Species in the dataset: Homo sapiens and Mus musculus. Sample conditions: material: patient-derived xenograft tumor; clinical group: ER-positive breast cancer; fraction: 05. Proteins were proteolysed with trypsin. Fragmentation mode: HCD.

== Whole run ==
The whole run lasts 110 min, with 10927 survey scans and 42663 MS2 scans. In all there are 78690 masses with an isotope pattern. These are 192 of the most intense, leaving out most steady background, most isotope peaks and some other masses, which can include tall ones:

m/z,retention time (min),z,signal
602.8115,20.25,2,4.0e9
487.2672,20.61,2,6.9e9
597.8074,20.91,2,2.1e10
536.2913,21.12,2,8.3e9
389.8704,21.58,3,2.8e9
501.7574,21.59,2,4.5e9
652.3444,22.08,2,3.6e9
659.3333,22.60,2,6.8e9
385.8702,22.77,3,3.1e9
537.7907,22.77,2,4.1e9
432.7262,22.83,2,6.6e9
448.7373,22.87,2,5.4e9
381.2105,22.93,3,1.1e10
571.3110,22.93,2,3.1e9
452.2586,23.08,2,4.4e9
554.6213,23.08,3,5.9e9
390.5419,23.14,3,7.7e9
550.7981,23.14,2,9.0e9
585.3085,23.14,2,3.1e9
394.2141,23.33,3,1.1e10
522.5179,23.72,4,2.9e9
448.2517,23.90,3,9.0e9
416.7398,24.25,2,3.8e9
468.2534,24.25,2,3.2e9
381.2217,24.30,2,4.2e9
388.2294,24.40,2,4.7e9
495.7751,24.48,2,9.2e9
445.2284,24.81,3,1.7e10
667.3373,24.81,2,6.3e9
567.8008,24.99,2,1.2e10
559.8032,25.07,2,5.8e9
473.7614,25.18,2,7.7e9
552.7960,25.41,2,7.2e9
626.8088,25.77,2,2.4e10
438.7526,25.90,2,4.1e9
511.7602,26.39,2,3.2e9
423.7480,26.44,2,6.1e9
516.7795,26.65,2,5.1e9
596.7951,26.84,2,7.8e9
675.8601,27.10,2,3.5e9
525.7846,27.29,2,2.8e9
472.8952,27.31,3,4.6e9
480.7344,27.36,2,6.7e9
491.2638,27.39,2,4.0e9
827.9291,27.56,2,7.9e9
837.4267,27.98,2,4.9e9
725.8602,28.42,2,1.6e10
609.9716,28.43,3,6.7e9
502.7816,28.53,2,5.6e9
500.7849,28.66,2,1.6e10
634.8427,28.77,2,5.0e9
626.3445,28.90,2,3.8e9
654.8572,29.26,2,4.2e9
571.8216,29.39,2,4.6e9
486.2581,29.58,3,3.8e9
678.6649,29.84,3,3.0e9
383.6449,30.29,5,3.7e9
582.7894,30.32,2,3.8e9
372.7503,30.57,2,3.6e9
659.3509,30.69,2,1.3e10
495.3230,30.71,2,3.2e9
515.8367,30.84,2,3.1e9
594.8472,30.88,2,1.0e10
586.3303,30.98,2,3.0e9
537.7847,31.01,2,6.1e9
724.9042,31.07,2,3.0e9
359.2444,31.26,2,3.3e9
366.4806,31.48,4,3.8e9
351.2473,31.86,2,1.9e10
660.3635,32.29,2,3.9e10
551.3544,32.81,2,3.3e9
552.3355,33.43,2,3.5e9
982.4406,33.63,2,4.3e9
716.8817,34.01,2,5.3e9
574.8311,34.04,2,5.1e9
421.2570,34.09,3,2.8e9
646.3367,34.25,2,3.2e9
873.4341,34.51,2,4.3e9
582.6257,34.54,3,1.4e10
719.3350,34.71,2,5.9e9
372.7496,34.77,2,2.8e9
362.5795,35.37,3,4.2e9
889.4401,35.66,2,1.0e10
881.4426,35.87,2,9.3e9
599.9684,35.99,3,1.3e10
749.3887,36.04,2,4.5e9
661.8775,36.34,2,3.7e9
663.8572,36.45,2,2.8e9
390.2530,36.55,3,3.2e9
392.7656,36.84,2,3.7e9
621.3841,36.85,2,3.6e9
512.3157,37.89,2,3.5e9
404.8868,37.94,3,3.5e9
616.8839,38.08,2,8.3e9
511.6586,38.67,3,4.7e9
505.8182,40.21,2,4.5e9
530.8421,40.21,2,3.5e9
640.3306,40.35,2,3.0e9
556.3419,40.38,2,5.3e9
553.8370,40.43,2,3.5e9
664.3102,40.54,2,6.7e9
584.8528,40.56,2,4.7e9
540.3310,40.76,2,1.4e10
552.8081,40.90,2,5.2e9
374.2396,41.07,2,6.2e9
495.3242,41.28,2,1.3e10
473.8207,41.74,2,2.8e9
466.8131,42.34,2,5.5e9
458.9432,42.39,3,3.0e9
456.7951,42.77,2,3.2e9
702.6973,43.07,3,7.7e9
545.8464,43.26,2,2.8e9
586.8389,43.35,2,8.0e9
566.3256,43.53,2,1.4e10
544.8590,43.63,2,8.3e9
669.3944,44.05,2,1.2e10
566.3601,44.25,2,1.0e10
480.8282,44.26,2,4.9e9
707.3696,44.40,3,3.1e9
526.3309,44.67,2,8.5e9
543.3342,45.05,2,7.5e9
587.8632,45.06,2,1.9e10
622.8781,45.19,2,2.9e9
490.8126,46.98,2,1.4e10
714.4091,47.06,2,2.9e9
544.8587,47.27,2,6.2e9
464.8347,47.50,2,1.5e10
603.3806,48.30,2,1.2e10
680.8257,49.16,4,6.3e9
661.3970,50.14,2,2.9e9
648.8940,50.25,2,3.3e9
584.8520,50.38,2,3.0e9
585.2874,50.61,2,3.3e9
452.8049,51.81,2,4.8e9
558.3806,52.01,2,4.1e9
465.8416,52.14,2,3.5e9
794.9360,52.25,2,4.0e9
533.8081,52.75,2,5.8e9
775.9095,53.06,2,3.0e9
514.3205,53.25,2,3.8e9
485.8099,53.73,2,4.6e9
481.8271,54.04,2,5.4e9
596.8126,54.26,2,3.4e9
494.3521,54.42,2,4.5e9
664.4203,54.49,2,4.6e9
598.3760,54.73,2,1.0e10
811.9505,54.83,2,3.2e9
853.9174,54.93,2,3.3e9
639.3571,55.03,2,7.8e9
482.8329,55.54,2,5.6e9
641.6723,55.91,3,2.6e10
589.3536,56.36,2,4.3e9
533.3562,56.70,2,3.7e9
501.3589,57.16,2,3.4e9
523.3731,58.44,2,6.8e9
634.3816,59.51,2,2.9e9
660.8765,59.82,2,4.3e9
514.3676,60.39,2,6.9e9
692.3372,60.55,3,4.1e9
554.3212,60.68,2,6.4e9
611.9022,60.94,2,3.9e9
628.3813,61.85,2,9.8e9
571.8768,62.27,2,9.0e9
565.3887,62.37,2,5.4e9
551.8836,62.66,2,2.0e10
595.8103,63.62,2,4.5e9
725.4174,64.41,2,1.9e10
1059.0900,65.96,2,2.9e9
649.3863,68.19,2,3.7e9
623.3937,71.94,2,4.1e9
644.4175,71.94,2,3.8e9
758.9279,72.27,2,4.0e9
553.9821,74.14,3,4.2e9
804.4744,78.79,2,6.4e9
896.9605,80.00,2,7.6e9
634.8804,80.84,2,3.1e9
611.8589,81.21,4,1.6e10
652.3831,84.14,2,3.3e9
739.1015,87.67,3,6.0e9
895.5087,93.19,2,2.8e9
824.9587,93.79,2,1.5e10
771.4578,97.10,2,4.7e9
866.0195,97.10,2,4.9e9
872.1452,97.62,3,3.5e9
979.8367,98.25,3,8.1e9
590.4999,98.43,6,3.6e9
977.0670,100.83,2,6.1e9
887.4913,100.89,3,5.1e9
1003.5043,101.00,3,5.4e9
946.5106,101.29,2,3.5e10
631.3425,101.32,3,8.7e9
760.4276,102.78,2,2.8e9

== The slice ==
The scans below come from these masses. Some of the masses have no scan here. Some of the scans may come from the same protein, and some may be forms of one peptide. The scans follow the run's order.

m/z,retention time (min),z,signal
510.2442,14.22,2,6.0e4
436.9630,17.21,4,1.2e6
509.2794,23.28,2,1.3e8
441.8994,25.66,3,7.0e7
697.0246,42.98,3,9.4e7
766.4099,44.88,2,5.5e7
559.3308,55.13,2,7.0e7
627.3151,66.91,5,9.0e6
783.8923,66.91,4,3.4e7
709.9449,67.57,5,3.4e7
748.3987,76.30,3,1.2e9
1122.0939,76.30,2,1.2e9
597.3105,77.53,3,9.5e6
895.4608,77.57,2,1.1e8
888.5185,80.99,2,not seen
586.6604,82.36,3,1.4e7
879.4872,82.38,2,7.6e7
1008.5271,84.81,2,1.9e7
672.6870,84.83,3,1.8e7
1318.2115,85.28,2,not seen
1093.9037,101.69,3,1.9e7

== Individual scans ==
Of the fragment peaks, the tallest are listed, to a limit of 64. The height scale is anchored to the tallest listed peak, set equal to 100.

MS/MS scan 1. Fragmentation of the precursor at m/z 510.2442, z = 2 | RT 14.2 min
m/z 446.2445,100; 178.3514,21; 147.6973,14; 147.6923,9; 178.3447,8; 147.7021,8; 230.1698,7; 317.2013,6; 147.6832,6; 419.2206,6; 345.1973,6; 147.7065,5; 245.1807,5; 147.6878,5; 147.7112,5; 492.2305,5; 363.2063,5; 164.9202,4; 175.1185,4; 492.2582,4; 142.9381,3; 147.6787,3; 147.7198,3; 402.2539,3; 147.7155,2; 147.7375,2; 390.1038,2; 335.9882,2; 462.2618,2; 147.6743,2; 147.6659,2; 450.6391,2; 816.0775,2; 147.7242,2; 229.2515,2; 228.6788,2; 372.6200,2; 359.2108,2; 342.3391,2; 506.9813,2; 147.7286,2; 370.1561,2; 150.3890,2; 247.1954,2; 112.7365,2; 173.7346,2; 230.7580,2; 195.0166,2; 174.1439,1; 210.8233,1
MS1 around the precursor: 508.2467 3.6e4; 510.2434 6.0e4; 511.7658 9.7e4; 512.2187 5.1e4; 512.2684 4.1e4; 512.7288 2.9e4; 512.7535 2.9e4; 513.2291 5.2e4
Likeliest peptide: unidentified

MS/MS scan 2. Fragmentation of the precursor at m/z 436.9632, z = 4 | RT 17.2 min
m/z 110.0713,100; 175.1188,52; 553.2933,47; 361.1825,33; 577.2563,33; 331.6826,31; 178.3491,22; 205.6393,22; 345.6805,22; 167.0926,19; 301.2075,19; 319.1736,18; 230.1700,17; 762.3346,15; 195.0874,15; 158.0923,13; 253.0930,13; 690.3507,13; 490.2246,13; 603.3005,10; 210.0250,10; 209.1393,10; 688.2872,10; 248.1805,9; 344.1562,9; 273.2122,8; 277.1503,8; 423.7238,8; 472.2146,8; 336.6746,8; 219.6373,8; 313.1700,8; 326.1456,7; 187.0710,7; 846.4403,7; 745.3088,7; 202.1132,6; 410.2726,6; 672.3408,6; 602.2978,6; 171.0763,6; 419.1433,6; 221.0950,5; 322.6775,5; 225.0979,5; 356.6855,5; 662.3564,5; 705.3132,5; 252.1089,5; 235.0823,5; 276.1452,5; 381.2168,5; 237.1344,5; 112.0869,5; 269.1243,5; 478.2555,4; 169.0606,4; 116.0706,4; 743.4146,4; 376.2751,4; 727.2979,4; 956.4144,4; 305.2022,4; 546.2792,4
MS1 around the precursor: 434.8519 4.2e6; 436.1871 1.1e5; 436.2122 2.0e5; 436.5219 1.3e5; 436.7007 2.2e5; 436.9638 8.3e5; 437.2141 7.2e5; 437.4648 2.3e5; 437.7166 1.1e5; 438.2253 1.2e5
Likeliest peptide: (tmt)-AHDHVGHGQSEGER
Assignment confidence: 99%
Other contenders: nothing close
Source protein: Monoglyceride lipase (Mgll, O35678, Mus musculus)
Peak annotations: 110.0713 Imm-H; 175.1188 y1; 553.2933 b3; 361.1825 y3; 577.2563 y5; 345.6805 b4++; 167.0926 int(GH-CO); 301.2075 b1; 230.1700 cleaved tag; 762.3346 y7; 195.0874 int(GH); 158.0923 y1-NH3; 253.0930 int(HD); 690.3507 b4; 490.2246 y4; 209.1393 int(HV-CO); 688.2872 y6-NH3; 344.1562 y3-NH3; 273.2122 a1; 277.1503 b3++; 423.7238 b6++; 472.2146 y4-H2O; 336.6746 b4-H2O++; 219.6373 b2++; 187.0710 int(EG); 846.4403 b6; 745.3088 y7-NH3; 410.2726 a2; 672.3408 b4-H2O; 225.0979 int(HD-CO); 662.3564 a4; 705.3132 y6; 252.1089 int(GHG); 237.1344 int(HV); 112.0869 Imm-R-NH3; 169.0606 int(EG-H2O); 956.4144 y9

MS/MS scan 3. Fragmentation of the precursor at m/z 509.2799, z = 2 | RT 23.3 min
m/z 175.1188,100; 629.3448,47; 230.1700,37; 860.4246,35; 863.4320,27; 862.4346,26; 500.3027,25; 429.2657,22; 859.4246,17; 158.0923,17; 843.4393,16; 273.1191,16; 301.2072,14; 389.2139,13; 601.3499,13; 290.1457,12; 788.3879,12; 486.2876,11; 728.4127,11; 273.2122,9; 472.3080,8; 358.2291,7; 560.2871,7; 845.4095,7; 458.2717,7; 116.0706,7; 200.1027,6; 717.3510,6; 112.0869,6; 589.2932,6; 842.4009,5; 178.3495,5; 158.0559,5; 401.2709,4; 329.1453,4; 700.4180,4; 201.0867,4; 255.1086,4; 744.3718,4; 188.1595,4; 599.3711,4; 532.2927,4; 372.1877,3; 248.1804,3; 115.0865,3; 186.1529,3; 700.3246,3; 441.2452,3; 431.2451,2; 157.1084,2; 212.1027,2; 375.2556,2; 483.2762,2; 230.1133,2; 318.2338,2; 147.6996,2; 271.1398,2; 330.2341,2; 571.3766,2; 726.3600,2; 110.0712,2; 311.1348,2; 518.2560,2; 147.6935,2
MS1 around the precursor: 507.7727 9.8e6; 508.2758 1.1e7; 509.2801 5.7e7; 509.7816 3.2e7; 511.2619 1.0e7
Likeliest peptide: (tmt)-AQAEVDR
Assignment confidence: 90%
Other contenders: nothing close
Peak annotations: 175.1188 y1; 629.3448 b4; 230.1700 cleaved tag; 500.3027 b3; 429.2657 b2; 158.0923 y1-NH3; 843.4393 b6; 273.1191 y2-NH3; 301.2072 b1; 389.2139 y3; 601.3499 a4; 290.1457 y2; 728.4127 b5; 273.2122 a1; 472.3080 a3; 200.1027 int(QA); 717.3510 y6; 112.0869 Imm-R-NH3; 589.2932 y5; 401.2709 a2; 329.1453 int(QAE); 700.4180 a5; 201.0867 int(AE); 372.1877 y3-NH3; 700.3246 y6-NH3; 157.1084 y1-H2O; 483.2762 b3-NH3; 311.1348 int(QAE-H2O); 518.2560 y4

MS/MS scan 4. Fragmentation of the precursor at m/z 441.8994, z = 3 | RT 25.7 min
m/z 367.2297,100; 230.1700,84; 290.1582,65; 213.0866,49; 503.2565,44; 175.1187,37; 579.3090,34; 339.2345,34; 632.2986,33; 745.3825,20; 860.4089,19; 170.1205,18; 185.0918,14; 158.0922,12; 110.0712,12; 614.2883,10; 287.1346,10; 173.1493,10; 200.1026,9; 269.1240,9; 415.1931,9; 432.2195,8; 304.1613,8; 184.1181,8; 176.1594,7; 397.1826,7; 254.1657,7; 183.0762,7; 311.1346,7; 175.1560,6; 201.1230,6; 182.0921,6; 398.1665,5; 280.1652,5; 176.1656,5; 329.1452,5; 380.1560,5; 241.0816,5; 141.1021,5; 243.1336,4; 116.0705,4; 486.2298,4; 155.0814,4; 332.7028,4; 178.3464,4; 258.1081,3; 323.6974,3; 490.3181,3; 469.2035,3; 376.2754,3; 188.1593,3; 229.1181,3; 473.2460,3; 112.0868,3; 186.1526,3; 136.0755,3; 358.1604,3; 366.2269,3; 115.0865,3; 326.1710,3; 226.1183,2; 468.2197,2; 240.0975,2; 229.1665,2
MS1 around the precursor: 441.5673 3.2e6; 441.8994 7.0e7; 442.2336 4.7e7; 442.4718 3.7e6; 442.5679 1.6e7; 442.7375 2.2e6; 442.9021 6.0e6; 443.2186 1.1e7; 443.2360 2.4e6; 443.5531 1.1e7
Likeliest peptide: (tmt)-HPDIEAQER
Assignment confidence: 99%
Other contenders: nothing close
Source protein: Lanosterol synthase (LSS, P48449)
Peak annotations: 367.2297 b1; 230.1700 cleaved tag; 290.1582 b3++; 213.0866 int(PD); 503.2565 y4; 175.1187 y1; 579.3090 b3; 339.2345 a1; 632.2986 y5; 745.3825 y6; 860.4089 y7; 185.0918 int(PD-CO); 158.0922 y1-NH3; 110.0712 Imm-H; 614.2883 y5-H2O; 287.1346 y2-NH3; 200.1026 int(AQ); 415.1931 y3-NH3; 432.2195 y3; 304.1613 y2; 184.1181 b1++; 311.1346 int(EAQ-H2O); 201.1230 int(DI-CO); 329.1452 int(EAQ); 243.1336 int(IE); 486.2298 y4-NH3; 258.1081 int(QE); 229.1181 int(DI); 112.0868 Imm-R-NH3; 358.1604 int(DIE); 326.1710 int(PDI); 240.0975 int(QE-H2O)

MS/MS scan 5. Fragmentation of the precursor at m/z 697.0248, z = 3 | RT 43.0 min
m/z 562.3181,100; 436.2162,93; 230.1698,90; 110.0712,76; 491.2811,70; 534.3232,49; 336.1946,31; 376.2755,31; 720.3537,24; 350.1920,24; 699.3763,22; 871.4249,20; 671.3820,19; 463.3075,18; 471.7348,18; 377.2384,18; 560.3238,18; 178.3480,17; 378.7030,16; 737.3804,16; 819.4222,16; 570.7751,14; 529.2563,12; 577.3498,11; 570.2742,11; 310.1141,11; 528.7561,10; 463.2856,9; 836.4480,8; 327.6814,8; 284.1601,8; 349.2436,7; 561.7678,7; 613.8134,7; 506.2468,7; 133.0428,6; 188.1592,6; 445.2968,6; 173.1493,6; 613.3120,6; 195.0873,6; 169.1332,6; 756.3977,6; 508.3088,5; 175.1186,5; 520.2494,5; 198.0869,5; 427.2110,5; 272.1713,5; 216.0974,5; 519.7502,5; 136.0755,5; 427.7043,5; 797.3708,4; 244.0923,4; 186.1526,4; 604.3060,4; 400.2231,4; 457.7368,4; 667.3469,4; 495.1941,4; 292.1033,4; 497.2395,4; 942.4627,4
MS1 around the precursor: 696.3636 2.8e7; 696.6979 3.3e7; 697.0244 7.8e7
Likeliest peptide: (tmt)-FNAHGDAN(-nh3)TIVC(cam)NSK(tmt)
Assignment confidence: 65%
Other contenders: none of these - 35%
Source protein: Galectin-1 (LGALS1, P09382), if the peptide is right
Peak annotations: 562.3181 b3; 436.2162 b6++; 230.1698 cleaved tag; 110.0712 Imm-H; 491.2811 b2; 534.3232 a3; 376.2755 y1; 720.3537 y4-NH3; 350.1920 b4++; 699.3763 b4; 871.4249 b6; 671.3820 a4; 463.3075 y2; 471.7348 b7++; 377.2384 b1; 560.3238 y3-NH3; 378.7030 b5++; 737.3804 y4; 819.4222 y5-NH3; 577.3498 y3; 310.1141 int(HGD); 463.2856 a2; 836.4480 y5; 349.2436 a1; 133.0428 Imm-C(cam); 445.2968 y2-H2O; 195.0873 int(HG); 756.3977 b5; 427.2110 b6-H2O++; 427.7043 b6-NH3++; 244.0923 int(GDA); 942.4627 b7

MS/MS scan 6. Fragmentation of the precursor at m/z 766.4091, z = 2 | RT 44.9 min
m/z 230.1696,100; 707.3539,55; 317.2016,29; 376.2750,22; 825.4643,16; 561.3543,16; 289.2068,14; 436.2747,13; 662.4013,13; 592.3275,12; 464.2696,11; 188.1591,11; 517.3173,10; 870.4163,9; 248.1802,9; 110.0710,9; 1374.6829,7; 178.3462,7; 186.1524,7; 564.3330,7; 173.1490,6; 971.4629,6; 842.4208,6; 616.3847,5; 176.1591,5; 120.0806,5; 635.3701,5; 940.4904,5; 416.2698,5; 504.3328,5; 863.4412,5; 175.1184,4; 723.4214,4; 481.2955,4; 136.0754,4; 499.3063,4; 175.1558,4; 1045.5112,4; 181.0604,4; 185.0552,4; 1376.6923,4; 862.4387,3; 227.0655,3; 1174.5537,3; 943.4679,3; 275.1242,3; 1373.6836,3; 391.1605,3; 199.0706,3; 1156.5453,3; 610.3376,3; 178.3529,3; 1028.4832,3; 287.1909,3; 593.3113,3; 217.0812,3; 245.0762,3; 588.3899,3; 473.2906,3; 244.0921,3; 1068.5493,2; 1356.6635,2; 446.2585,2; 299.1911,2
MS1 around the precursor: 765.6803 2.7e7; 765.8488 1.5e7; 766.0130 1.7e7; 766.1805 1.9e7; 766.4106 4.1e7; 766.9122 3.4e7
Likeliest peptide: (tmt)-SFQDYTGQK(tmt)
Assignment confidence: 99%
Other contenders: nothing close
Source protein: Zinc finger CCHC domain-containing protein 17 (ZCCHC17, Q9NP64)
Peak annotations: 230.1696 cleaved tag; 707.3539 b4; 317.2016 b1; 376.2750 y1; 825.4643 y5; 561.3543 y3; 289.2068 a1; 436.2747 a2; 662.4013 y4; 592.3275 b3; 464.2696 b2; 870.4163 b5; 564.3330 a3; 971.4629 b6; 842.4208 a5; 120.0806 Imm-F; 940.4904 y6; 504.3328 y2; 136.0754 Imm-Y; 943.4679 a6; 391.1605 int(FQD); 1156.5453 b8; 1028.4832 b7; 244.0921 int(QD); 1068.5493 y7; 446.2585 b2-H2O

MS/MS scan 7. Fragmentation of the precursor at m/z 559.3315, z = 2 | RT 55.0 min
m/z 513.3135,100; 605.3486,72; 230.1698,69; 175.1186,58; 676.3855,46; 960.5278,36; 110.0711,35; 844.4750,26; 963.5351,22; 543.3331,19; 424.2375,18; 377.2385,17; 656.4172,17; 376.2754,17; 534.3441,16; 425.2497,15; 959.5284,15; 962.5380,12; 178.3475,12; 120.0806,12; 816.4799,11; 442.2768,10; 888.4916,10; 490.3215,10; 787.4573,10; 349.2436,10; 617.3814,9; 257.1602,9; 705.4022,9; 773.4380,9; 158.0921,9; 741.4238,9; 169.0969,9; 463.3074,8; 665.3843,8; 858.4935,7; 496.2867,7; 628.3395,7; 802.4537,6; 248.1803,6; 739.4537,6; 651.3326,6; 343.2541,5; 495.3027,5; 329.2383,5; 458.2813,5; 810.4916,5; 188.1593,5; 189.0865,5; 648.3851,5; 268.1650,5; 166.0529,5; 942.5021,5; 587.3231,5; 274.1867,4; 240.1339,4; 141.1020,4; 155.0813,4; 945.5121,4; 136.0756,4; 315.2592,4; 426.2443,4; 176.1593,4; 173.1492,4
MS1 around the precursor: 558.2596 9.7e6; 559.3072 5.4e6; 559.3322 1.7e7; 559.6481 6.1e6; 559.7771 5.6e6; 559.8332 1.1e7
Likeliest peptide: (tmt)-FLDAPAVR
Assignment confidence: 99%
Other contenders: nothing close
Source protein: Pyruvate dehydrogenase E1 component subunit beta, mitochondrial (PDHB, P11177)
Peak annotations: 513.3135 y5; 605.3486 b3; 230.1698 cleaved tag; 175.1186 y1; 676.3855 b4; 844.4750 b6; 377.2385 b1; 425.2497 y4-NH3; 120.0806 Imm-F; 816.4799 a6; 442.2768 y4; 490.3215 b2; 349.2436 a1; 257.1602 y5++; 773.4380 b5; 158.0921 y1-NH3; 741.4238 y7; 169.0969 int(AP); 496.2867 y5-NH3; 628.3395 y6; 268.1650 int(PAV); 274.1867 y2; 240.1339 int(APA); 141.1020 int(AP-CO)

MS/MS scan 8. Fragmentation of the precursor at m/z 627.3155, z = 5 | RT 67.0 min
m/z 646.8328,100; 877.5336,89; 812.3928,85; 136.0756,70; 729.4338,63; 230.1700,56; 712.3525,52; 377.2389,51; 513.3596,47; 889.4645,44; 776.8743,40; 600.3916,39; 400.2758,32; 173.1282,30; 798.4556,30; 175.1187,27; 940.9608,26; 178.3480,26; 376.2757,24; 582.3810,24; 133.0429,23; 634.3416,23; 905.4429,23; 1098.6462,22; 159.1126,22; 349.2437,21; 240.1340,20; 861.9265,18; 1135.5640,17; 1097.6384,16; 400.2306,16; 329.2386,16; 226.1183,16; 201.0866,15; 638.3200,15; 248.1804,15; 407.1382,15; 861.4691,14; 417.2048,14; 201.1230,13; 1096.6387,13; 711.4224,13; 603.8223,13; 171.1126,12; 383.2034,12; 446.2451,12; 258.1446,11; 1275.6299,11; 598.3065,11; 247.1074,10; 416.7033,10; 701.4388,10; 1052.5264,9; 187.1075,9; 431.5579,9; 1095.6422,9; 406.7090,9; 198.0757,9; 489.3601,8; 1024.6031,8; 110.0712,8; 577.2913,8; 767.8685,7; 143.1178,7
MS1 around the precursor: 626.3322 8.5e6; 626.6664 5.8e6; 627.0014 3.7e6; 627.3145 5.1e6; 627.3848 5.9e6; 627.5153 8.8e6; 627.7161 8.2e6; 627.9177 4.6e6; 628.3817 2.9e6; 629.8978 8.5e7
Likeliest peptide: (tmt)-VALSEC(cam)YTVASVAEMPQNYRPHPQR
Assignment confidence: 99%
Other contenders: nothing close
Source protein: E3 ubiquitin/ISG15 ligase TRIM25 (TRIM25, Q14258)
Peak annotations: 646.8328 y10++; 812.3928 y13++; 136.0756 Imm-Y; 729.4338 b5; 230.1700 cleaved tag; 712.3525 y11++; 513.3596 b3; 889.4645 b6; 776.8743 y12++; 600.3916 b4; 400.2758 b2; 173.1282 int(LS-CO); 175.1187 y1; 940.9608 y16++; 582.3810 b4-H2O; 133.0429 Imm-C(cam); 634.3416 y5; 905.4429 y15++; 159.1126 int(SV-CO); 240.1340 int(VAS-H2O); 861.9265 y14++; 1135.5640 b8-H2O; 400.2306 y3; 329.2386 b1; 226.1183 int(PQ); 201.0866 int(AE); 638.3200 y10-NH3++; 861.4691 a6; 201.1230 int(LS); 711.4224 b5-H2O; 171.1126 int(VA); 383.2034 y3-NH3; 258.1446 int(VAS); 1275.6299 y10-NH3; 598.3065 y9++; 701.4388 a5; 1052.5264 b7; 187.1075 int(SV); 431.5579 y10+++; 110.0712 Imm-H; 767.8685 y12-H2O++; 143.1178 int(VA-CO)

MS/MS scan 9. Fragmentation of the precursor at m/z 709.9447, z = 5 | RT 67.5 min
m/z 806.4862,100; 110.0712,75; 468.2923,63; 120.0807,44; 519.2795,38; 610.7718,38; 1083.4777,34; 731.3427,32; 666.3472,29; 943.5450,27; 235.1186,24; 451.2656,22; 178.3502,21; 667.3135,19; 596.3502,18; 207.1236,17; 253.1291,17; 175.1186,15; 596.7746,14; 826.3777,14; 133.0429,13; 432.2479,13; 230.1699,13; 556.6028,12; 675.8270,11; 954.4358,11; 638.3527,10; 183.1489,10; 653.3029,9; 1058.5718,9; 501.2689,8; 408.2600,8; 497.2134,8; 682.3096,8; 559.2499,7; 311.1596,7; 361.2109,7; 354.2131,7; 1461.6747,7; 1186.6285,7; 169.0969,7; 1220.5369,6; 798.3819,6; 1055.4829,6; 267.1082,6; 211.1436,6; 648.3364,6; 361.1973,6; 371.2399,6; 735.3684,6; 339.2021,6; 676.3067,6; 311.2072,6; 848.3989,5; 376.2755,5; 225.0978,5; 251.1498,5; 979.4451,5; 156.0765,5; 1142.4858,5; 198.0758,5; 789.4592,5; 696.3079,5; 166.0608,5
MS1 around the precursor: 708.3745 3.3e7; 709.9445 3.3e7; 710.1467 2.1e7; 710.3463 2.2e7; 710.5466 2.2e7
Likeliest peptide: (tmt)-MASFC(cam)QEHLQPHFDSPAFQDHPLQPPVR
Assignment confidence: 99%
Other contenders: nothing close
Source protein: E3 ubiquitin/ISG15 ligase TRIM25 (TRIM25, Q14258)
Peak annotations: 806.4862 y7; 110.0712 Imm-H; 468.2923 y4; 120.0807 Imm-F; 519.2795 b3; 610.7718 b8++; 1083.4777 b7; 731.3427 b10++; 666.3472 b4; 943.5450 y8; 235.1186 int(PH); 451.2656 y4-NH3; 667.3135 b9++; 596.3502 y5; 207.1236 int(PH-CO); 175.1186 y1; 826.3777 b5; 133.0429 Imm-C(cam); 432.2479 b2; 230.1699 cleaved tag; 954.4358 b6; 638.3527 a4; 183.1489 int(PL-CO); 653.3029 b14+++; 1058.5718 y9; 501.2689 y13+++; 497.2134 int(PHFD); 682.3096 b15+++; 559.2499 int(PAFQD); 361.2109 b1; 354.2131 y3-NH3; 1461.6747 b10; 1186.6285 y10; 169.0969 int(PA); 1220.5369 b8; 798.3819 a5; 1055.4829 a7; 267.1082 int(EH); 211.1436 int(PL); 648.3364 b4-H2O; 371.2399 y3; 339.2021 int(LQP); 848.3989 b12++; 251.1498 int(HL); 979.4451 b14++; 789.4592 y7-NH3; 696.3079 int(PAFQDH)

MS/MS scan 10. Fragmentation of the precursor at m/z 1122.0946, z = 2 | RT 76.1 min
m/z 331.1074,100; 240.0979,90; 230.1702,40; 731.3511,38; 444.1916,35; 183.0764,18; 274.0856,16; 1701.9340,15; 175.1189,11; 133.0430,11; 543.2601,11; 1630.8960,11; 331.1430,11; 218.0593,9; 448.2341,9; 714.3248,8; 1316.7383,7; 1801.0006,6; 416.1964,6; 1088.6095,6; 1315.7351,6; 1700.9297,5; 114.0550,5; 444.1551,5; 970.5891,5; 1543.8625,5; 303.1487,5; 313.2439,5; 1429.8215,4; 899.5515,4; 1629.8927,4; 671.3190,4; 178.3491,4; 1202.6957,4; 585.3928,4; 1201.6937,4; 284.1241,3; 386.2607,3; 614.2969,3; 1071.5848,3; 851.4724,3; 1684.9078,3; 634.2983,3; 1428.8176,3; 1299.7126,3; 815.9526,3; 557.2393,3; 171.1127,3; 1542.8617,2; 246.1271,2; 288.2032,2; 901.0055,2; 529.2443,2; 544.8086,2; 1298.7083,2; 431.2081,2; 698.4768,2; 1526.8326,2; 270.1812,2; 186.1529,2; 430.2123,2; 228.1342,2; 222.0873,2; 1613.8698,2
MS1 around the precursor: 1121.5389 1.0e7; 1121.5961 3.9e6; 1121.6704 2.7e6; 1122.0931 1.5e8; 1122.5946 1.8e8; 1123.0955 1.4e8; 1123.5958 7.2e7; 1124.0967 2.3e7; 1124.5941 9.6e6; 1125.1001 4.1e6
Likeliest peptide: (ac)-AC(cam)GLVASNLNLK(tmt)PGEC(cam)LR
Assignment confidence: 99%
Other contenders: nothing close
Source protein: Galectin-1 (LGALS1, P09382)
Peak annotations: 331.1074 b3; 230.1702 cleaved tag; 731.3511 y6; 444.1916 b4; 274.0856 b2; 175.1189 y1; 133.0430 Imm-C(cam); 543.2601 b5; 331.1430 int(C(cam)GL); 218.0593 int(C(cam)G); 448.2341 y3; 714.3248 y6-NH3; 1316.7383 y9 iso1; 416.1964 a4; 1088.6095 y7; 1315.7351 y9; 1700.9297 y13; 114.0550 b1; 444.1551 int(PGEC(cam)); 1429.8215 y10 iso1; 1629.8927 y12; 1202.6957 y8 iso1; 585.3928 int(NLK(tmt)); 1201.6937 y8; 284.1241 int(PGE); 614.2969 b6; 1071.5848 y7-NH3; 634.2983 y5; 1428.8176 y10; 1299.7126 y9-NH3 iso1; 557.2393 int(PGEC(cam)L); 171.1127 int(GL); 1542.8617 y11; 288.2032 y2; 1298.7083 y9-NH3; 431.2081 y3-NH3; 698.4768 int(LNLK(tmt)); 270.1812 int(GLV); 430.2123 int(C(cam)GLV); 228.1342 int(NL)

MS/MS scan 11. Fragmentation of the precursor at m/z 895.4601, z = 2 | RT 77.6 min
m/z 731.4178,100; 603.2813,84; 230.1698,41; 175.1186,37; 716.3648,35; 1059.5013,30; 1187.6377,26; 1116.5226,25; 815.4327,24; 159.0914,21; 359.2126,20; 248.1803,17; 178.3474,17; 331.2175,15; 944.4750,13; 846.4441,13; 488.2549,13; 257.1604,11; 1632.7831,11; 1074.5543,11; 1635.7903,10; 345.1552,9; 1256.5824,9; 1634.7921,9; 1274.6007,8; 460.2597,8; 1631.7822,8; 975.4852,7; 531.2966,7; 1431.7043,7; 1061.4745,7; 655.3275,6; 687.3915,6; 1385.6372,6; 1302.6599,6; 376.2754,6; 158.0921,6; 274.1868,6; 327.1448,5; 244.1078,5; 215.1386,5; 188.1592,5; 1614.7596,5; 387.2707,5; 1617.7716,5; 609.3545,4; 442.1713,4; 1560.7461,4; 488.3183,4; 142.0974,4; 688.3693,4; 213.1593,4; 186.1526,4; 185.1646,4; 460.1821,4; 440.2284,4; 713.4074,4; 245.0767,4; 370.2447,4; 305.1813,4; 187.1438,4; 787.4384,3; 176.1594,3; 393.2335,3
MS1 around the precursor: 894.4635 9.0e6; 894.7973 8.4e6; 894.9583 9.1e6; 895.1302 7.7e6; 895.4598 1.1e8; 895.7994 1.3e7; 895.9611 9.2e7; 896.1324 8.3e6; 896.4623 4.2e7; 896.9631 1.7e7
Likeliest peptide: (tmt)-EEDIVEDGWTIVR
Assignment confidence: 99%
Other contenders: nothing close
Source protein: Pre-rRNA-processing protein TSR2 homolog (Tsr2, Q8C8T8, Mus musculus)
Peak annotations: 731.4178 y6; 603.2813 b3; 230.1698 cleaved tag; 175.1186 y1; 716.3648 b4; 1059.5013 b7; 1187.6377 y10; 1116.5226 b8; 815.4327 b5; 159.0914 Imm-W; 359.2126 b1; 331.2175 a1; 944.4750 b6; 846.4441 y7; 488.2549 b2; 257.1604 y2-NH3; 1074.5543 y9; 345.1552 int(GWT); 460.2597 a2; 975.4852 y8; 1431.7043 y12; 1385.6372 b10-H2O; 1302.6599 y11; 158.0921 y1-NH3; 274.1868 y2; 327.1448 int(GWT-H2O); 244.1078 int(GW); 215.1386 int(TI); 387.2707 y3; 488.3183 y4; 688.3693 a4; 213.1593 int(IV); 185.1646 int(IV-CO); 460.1821 int(DGWT); 713.4074 y6-H2O; 245.0767 int(ED); 370.2447 y3-NH3; 187.1438 int(TI-CO); 787.4384 a5

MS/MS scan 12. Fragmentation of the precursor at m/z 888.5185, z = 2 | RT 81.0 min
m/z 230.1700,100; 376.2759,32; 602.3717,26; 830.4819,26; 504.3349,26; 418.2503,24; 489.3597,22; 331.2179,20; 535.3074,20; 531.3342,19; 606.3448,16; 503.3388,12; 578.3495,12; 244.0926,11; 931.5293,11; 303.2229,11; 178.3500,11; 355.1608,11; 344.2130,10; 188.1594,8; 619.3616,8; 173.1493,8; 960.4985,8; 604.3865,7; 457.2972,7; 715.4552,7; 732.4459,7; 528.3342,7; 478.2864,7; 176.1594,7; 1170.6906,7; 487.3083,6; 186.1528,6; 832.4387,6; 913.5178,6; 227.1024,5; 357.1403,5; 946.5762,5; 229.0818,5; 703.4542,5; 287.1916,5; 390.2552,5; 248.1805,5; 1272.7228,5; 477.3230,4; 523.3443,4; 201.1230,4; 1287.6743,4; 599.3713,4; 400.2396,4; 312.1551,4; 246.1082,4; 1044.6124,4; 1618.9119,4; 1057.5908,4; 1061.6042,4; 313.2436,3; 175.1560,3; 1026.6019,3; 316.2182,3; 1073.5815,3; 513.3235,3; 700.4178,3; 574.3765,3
Likeliest peptide: (tmt)-TFGAPEQLVDLK(tmt)
Assignment confidence: 99%
Other contenders: nothing close
Source protein: E3 ubiquitin/ISG15 ligase TRIM25 (TRIM25, Q14258)
Peak annotations: 230.1700 cleaved tag; 376.2759 y1; 489.3597 y2; 331.2179 b1; 535.3074 b3; 606.3448 b4; 578.3495 a4; 303.2229 a1; 355.1608 int(PEQ); 960.4985 b7; 604.3865 y3; 478.2864 b2; 1170.6906 y8; 832.4387 b6; 703.4542 y4; 1287.6743 b10; 1073.5815 b8

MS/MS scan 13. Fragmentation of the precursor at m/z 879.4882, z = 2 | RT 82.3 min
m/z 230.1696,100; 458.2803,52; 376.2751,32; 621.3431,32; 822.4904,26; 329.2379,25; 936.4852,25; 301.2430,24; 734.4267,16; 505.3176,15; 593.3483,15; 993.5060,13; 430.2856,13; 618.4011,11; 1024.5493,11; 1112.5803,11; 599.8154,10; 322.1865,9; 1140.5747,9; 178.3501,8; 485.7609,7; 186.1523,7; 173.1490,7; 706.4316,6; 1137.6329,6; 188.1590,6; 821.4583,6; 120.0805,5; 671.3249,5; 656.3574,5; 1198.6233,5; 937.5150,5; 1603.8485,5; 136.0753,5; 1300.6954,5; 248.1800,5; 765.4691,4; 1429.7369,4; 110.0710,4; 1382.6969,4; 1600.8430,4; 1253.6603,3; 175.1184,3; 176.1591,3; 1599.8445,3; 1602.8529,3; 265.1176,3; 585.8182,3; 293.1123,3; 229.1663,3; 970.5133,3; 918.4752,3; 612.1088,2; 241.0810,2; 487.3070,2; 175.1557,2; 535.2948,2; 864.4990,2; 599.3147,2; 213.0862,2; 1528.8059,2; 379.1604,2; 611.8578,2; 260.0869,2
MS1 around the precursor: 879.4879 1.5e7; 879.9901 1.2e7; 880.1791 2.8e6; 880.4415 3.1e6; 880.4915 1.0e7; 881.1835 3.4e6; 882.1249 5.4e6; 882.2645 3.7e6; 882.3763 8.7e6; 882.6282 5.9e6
Likeliest peptide: (tmt)-VEYLSDGFLEK(tmt)
Assignment confidence: 99%
Other contenders: nothing close
Source protein: Unconventional myosin-Vb (MYO5B, Q9ULV0)
Peak annotations: 230.1696 cleaved tag; 458.2803 b2; 376.2751 y1; 621.3431 b3; 822.4904 y5; 329.2379 b1; 936.4852 b6; 301.2430 a1; 734.4267 b4; 505.3176 y2; 593.3483 a3; 993.5060 b7; 430.2856 a2; 618.4011 y3; 1024.5493 y7; 1112.5803 a8; 1140.5747 b8; 706.4316 a4; 1137.6329 y8; 821.4583 b5; 120.0805 Imm-F; 937.5150 y6; 136.0753 Imm-Y; 1300.6954 y9; 765.4691 y4; 1429.7369 y10; 1382.6969 b10; 1253.6603 b9; 265.1176 int(EY-CO); 293.1123 int(EY); 918.4752 b6-H2O; 487.3070 y2-H2O; 260.0869 int(SDG)

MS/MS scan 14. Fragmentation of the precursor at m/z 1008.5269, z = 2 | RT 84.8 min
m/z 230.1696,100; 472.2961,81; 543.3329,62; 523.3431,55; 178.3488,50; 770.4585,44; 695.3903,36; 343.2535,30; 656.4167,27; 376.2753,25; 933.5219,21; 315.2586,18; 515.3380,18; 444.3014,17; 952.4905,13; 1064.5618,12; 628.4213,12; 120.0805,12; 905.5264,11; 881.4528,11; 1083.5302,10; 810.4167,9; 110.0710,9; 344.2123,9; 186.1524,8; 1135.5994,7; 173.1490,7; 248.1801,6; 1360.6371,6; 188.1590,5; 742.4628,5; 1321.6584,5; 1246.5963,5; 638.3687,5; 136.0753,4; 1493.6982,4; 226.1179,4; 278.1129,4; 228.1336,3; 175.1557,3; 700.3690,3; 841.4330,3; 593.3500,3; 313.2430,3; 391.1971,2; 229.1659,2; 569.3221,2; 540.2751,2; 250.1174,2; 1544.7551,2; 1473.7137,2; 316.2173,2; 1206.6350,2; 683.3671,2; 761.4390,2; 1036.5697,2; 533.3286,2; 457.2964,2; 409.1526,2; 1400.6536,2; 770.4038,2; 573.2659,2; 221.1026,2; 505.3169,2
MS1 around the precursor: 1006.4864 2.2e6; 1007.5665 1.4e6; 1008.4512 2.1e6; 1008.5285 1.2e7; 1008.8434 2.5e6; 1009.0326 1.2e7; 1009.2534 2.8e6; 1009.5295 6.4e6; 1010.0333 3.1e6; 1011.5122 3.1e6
Likeliest peptide: (tmt)-LEAINYMAADGDFK(tmt)
Assignment confidence: 99%
Other contenders: nothing close
Source protein: Galectin-1 (LGALS1, P09382)
Peak annotations: 230.1696 cleaved tag; 472.2961 b2; 543.3329 b3; 523.3431 y2; 770.4585 b5; 695.3903 y4; 343.2535 b1; 656.4167 b4; 376.2753 y1; 933.5219 b6; 315.2586 a1; 515.3380 a3; 444.3014 a2; 952.4905 y7; 1064.5618 b7; 628.4213 a4; 120.0805 Imm-F; 905.5264 a6; 881.4528 y6; 1083.5302 y8; 810.4167 y5; 1135.5994 b8; 1360.6371 y10; 742.4628 a5; 1321.6584 b10; 1246.5963 y9; 638.3687 y3; 136.0753 Imm-Y; 1493.6982 b12; 278.1129 int(NY); 228.1336 int(IN); 391.1971 int(INY); 250.1174 int(NY-CO); 1544.7551 y12; 1473.7137 y11; 1206.6350 b9; 1036.5697 a7; 409.1526 int(NYM)

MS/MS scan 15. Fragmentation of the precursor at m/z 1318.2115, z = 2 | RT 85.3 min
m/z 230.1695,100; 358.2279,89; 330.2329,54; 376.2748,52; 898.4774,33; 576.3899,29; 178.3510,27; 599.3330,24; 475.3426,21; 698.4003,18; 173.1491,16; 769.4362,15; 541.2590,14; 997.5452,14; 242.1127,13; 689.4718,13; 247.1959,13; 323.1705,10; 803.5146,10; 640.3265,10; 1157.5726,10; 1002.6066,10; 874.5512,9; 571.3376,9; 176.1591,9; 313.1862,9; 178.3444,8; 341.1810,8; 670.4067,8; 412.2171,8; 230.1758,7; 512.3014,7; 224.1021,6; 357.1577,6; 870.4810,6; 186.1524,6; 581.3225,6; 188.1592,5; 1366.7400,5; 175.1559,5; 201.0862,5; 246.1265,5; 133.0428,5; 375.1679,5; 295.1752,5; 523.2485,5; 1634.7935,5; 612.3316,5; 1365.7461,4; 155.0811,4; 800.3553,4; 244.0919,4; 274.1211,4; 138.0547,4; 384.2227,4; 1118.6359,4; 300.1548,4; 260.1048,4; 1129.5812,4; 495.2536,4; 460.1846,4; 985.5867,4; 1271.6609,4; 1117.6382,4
Likeliest peptide: (tmt)-QPGSVAEVC(cam)ITFDQANLTVK(tmt)
Assignment confidence: 99%
Other contenders: nothing close
Source protein: Galectin-1 (LGALS1, P09382)
Peak annotations: 230.1695 cleaved tag; 358.2279 b1; 330.2329 a1; 376.2748 y1; 898.4774 b7; 576.3899 y3; 599.3330 b4; 475.3426 y2; 698.4003 b5; 769.4362 b6; 541.2590 int(PGSVAE); 997.5452 b8; 242.1127 int(PGS); 689.4718 y4; 803.5146 y5; 1157.5726 b9; 1002.6066 y7; 874.5512 y6; 571.3376 a4; 341.1810 int(PGSV); 670.4067 a5; 412.2171 int(PGSVA); 512.3014 b3; 224.1021 int(PGS-H2O); 357.1577 int(C(cam)IT-H2O); 870.4810 a7; 581.3225 b4-H2O; 1366.7400 y10 iso1; 201.0862 int(AE); 246.1265 int(C(cam)I-CO); 133.0428 Imm-C(cam); 375.1679 int(C(cam)IT); 1365.7461 y10; 155.0811 int(PG); 244.0919 int(DQ); 274.1211 int(C(cam)I); 1118.6359 y8 iso1; 300.1548 int(VAE); 260.1048 int(VC(cam)); 1129.5812 a9; 460.1846 int(AEVC(cam)); 985.5867 y7-NH3; 1117.6382 y8

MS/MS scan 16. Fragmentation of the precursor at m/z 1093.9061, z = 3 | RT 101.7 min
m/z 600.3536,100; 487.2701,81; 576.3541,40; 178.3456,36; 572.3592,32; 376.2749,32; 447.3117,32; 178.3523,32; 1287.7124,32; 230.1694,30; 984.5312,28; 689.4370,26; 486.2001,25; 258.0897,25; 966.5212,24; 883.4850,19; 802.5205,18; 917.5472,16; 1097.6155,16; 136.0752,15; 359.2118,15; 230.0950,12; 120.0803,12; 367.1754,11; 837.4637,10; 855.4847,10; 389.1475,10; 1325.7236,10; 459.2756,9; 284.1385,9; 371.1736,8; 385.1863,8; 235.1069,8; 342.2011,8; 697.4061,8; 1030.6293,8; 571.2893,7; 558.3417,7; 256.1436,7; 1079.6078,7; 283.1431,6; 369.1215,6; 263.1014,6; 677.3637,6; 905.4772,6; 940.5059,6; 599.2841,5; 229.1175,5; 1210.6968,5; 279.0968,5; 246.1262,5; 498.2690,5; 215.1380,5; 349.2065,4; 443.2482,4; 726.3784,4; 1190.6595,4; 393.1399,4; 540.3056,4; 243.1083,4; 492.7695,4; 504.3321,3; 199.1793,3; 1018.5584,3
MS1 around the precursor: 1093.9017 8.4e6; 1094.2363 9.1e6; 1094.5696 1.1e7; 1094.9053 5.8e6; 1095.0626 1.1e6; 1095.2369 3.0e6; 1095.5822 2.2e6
Likeliest peptide: (tmt)-EQIPWTLIDFYDNQPC(cam)IDLIEAK(tmt)
Assignment confidence: 99%
Other contenders: nothing close
Source protein: Unconventional myosin-Vb (MYO5B, Q9ULV0)
Peak annotations: 600.3536 b3; 487.2701 b2; 576.3541 y3; 572.3592 a3; 376.2749 y1; 447.3117 y2; 1287.7124 y9; 230.1694 cleaved tag; 984.5312 b6; 689.4370 y4; 486.2001 int(PC(cam)ID); 258.0897 int(PC(cam)); 966.5212 b6-H2O; 883.4850 b5; 802.5205 y5; 917.5472 y6; 1097.6155 b7; 136.0752 Imm-Y; 359.2118 b1; 230.0950 int(PC(cam)-CO); 120.0803 Imm-F; 367.1754 int(PWT-H2O); 855.4847 a5; 389.1475 int(C(cam)ID); 1325.7236 b9; 459.2756 y6++; 284.1385 int(PW); 371.1736 int(PC(cam)I); 385.1863 int(PWT); 235.1069 int(DF-CO); 342.2011 int(LID); 697.4061 b4; 1030.6293 y7; 558.3417 y3-H2O; 256.1436 int(PW-CO); 1079.6078 b7-H2O; 263.1014 int(DF); 599.2841 int(PC(cam)IDL); 229.1175 int(ID); 1210.6968 b8; 279.0968 int(YD); 498.2690 int(IPWT); 215.1380 int(TL); 443.2482 int(TLID); 726.3784 int(PWTLID); 1190.6595 y8; 393.1399 int(YDN); 243.1083 int(NQ)

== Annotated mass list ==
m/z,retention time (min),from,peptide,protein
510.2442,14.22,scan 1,unknown,-
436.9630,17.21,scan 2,(tmt)-AHDHVGHGQSEGER,Mgll
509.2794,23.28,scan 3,(tmt)-AQAEVDR,-
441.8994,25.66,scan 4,(tmt)-HPDIEAQER,LSS
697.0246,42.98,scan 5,(tmt)-FNAHGDAN(-nh3)TIVC(cam)NSK(tmt) (uncertain),"LGALS1, if the peptide is right"
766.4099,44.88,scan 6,(tmt)-SFQDYTGQK(tmt),ZCCHC17
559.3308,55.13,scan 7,(tmt)-FLDAPAVR,PDHB
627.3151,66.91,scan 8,(tmt)-VALSEC(cam)YTVASVAEMPQNYRPHPQR,TRIM25
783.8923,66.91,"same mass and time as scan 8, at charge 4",(tmt)-VALSEC(cam)YTVASVAEMPQNYRPHPQR,TRIM25
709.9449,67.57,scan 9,(tmt)-MASFC(cam)QEHLQPHFDSPAFQDHPLQPPVR,TRIM25
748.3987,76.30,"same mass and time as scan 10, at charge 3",(ac)-AC(cam)GLVASNLNLK(tmt)PGEC(cam)LR,LGALS1
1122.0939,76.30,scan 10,(ac)-AC(cam)GLVASNLNLK(tmt)PGEC(cam)LR,LGALS1
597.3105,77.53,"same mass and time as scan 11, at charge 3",(tmt)-EEDIVEDGWTIVR,Tsr2
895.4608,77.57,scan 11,(tmt)-EEDIVEDGWTIVR,Tsr2
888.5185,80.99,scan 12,(tmt)-TFGAPEQLVDLK(tmt),TRIM25
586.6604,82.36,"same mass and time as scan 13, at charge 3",(tmt)-VEYLSDGFLEK(tmt),MYO5B
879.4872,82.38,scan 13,(tmt)-VEYLSDGFLEK(tmt),MYO5B
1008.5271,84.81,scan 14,(tmt)-LEAINYMAADGDFK(tmt),LGALS1
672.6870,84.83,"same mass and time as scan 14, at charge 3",(tmt)-LEAINYMAADGDFK(tmt),LGALS1
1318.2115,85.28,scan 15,(tmt)-QPGSVAEVC(cam)ITFDQANLTVK(tmt),LGALS1
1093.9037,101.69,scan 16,(tmt)-EQIPWTLIDFYDNQPC(cam)IDLIEAK(tmt),MYO5B

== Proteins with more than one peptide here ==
- Scans 8, 9 and 12: 3 peptides of E3 ubiquitin/ISG15 ligase TRIM25 (TRIM25, Q14258). These scans cover residues 123-150, 405-416 and 470-494 of its 630 residues.
- Scans 10, 14 and 15: 3 peptides of Galectin-1 (LGALS1, P09382). These scans cover residues 2-19, 81-100 and 115-128 of its 135 residues. Scan 5 may belong here too.
- Scans 13 and 16: 2 peptides of Unconventional myosin-Vb (MYO5B, Q9ULV0). These scans cover residues 481-503 and 557-567 of its 1848 residues.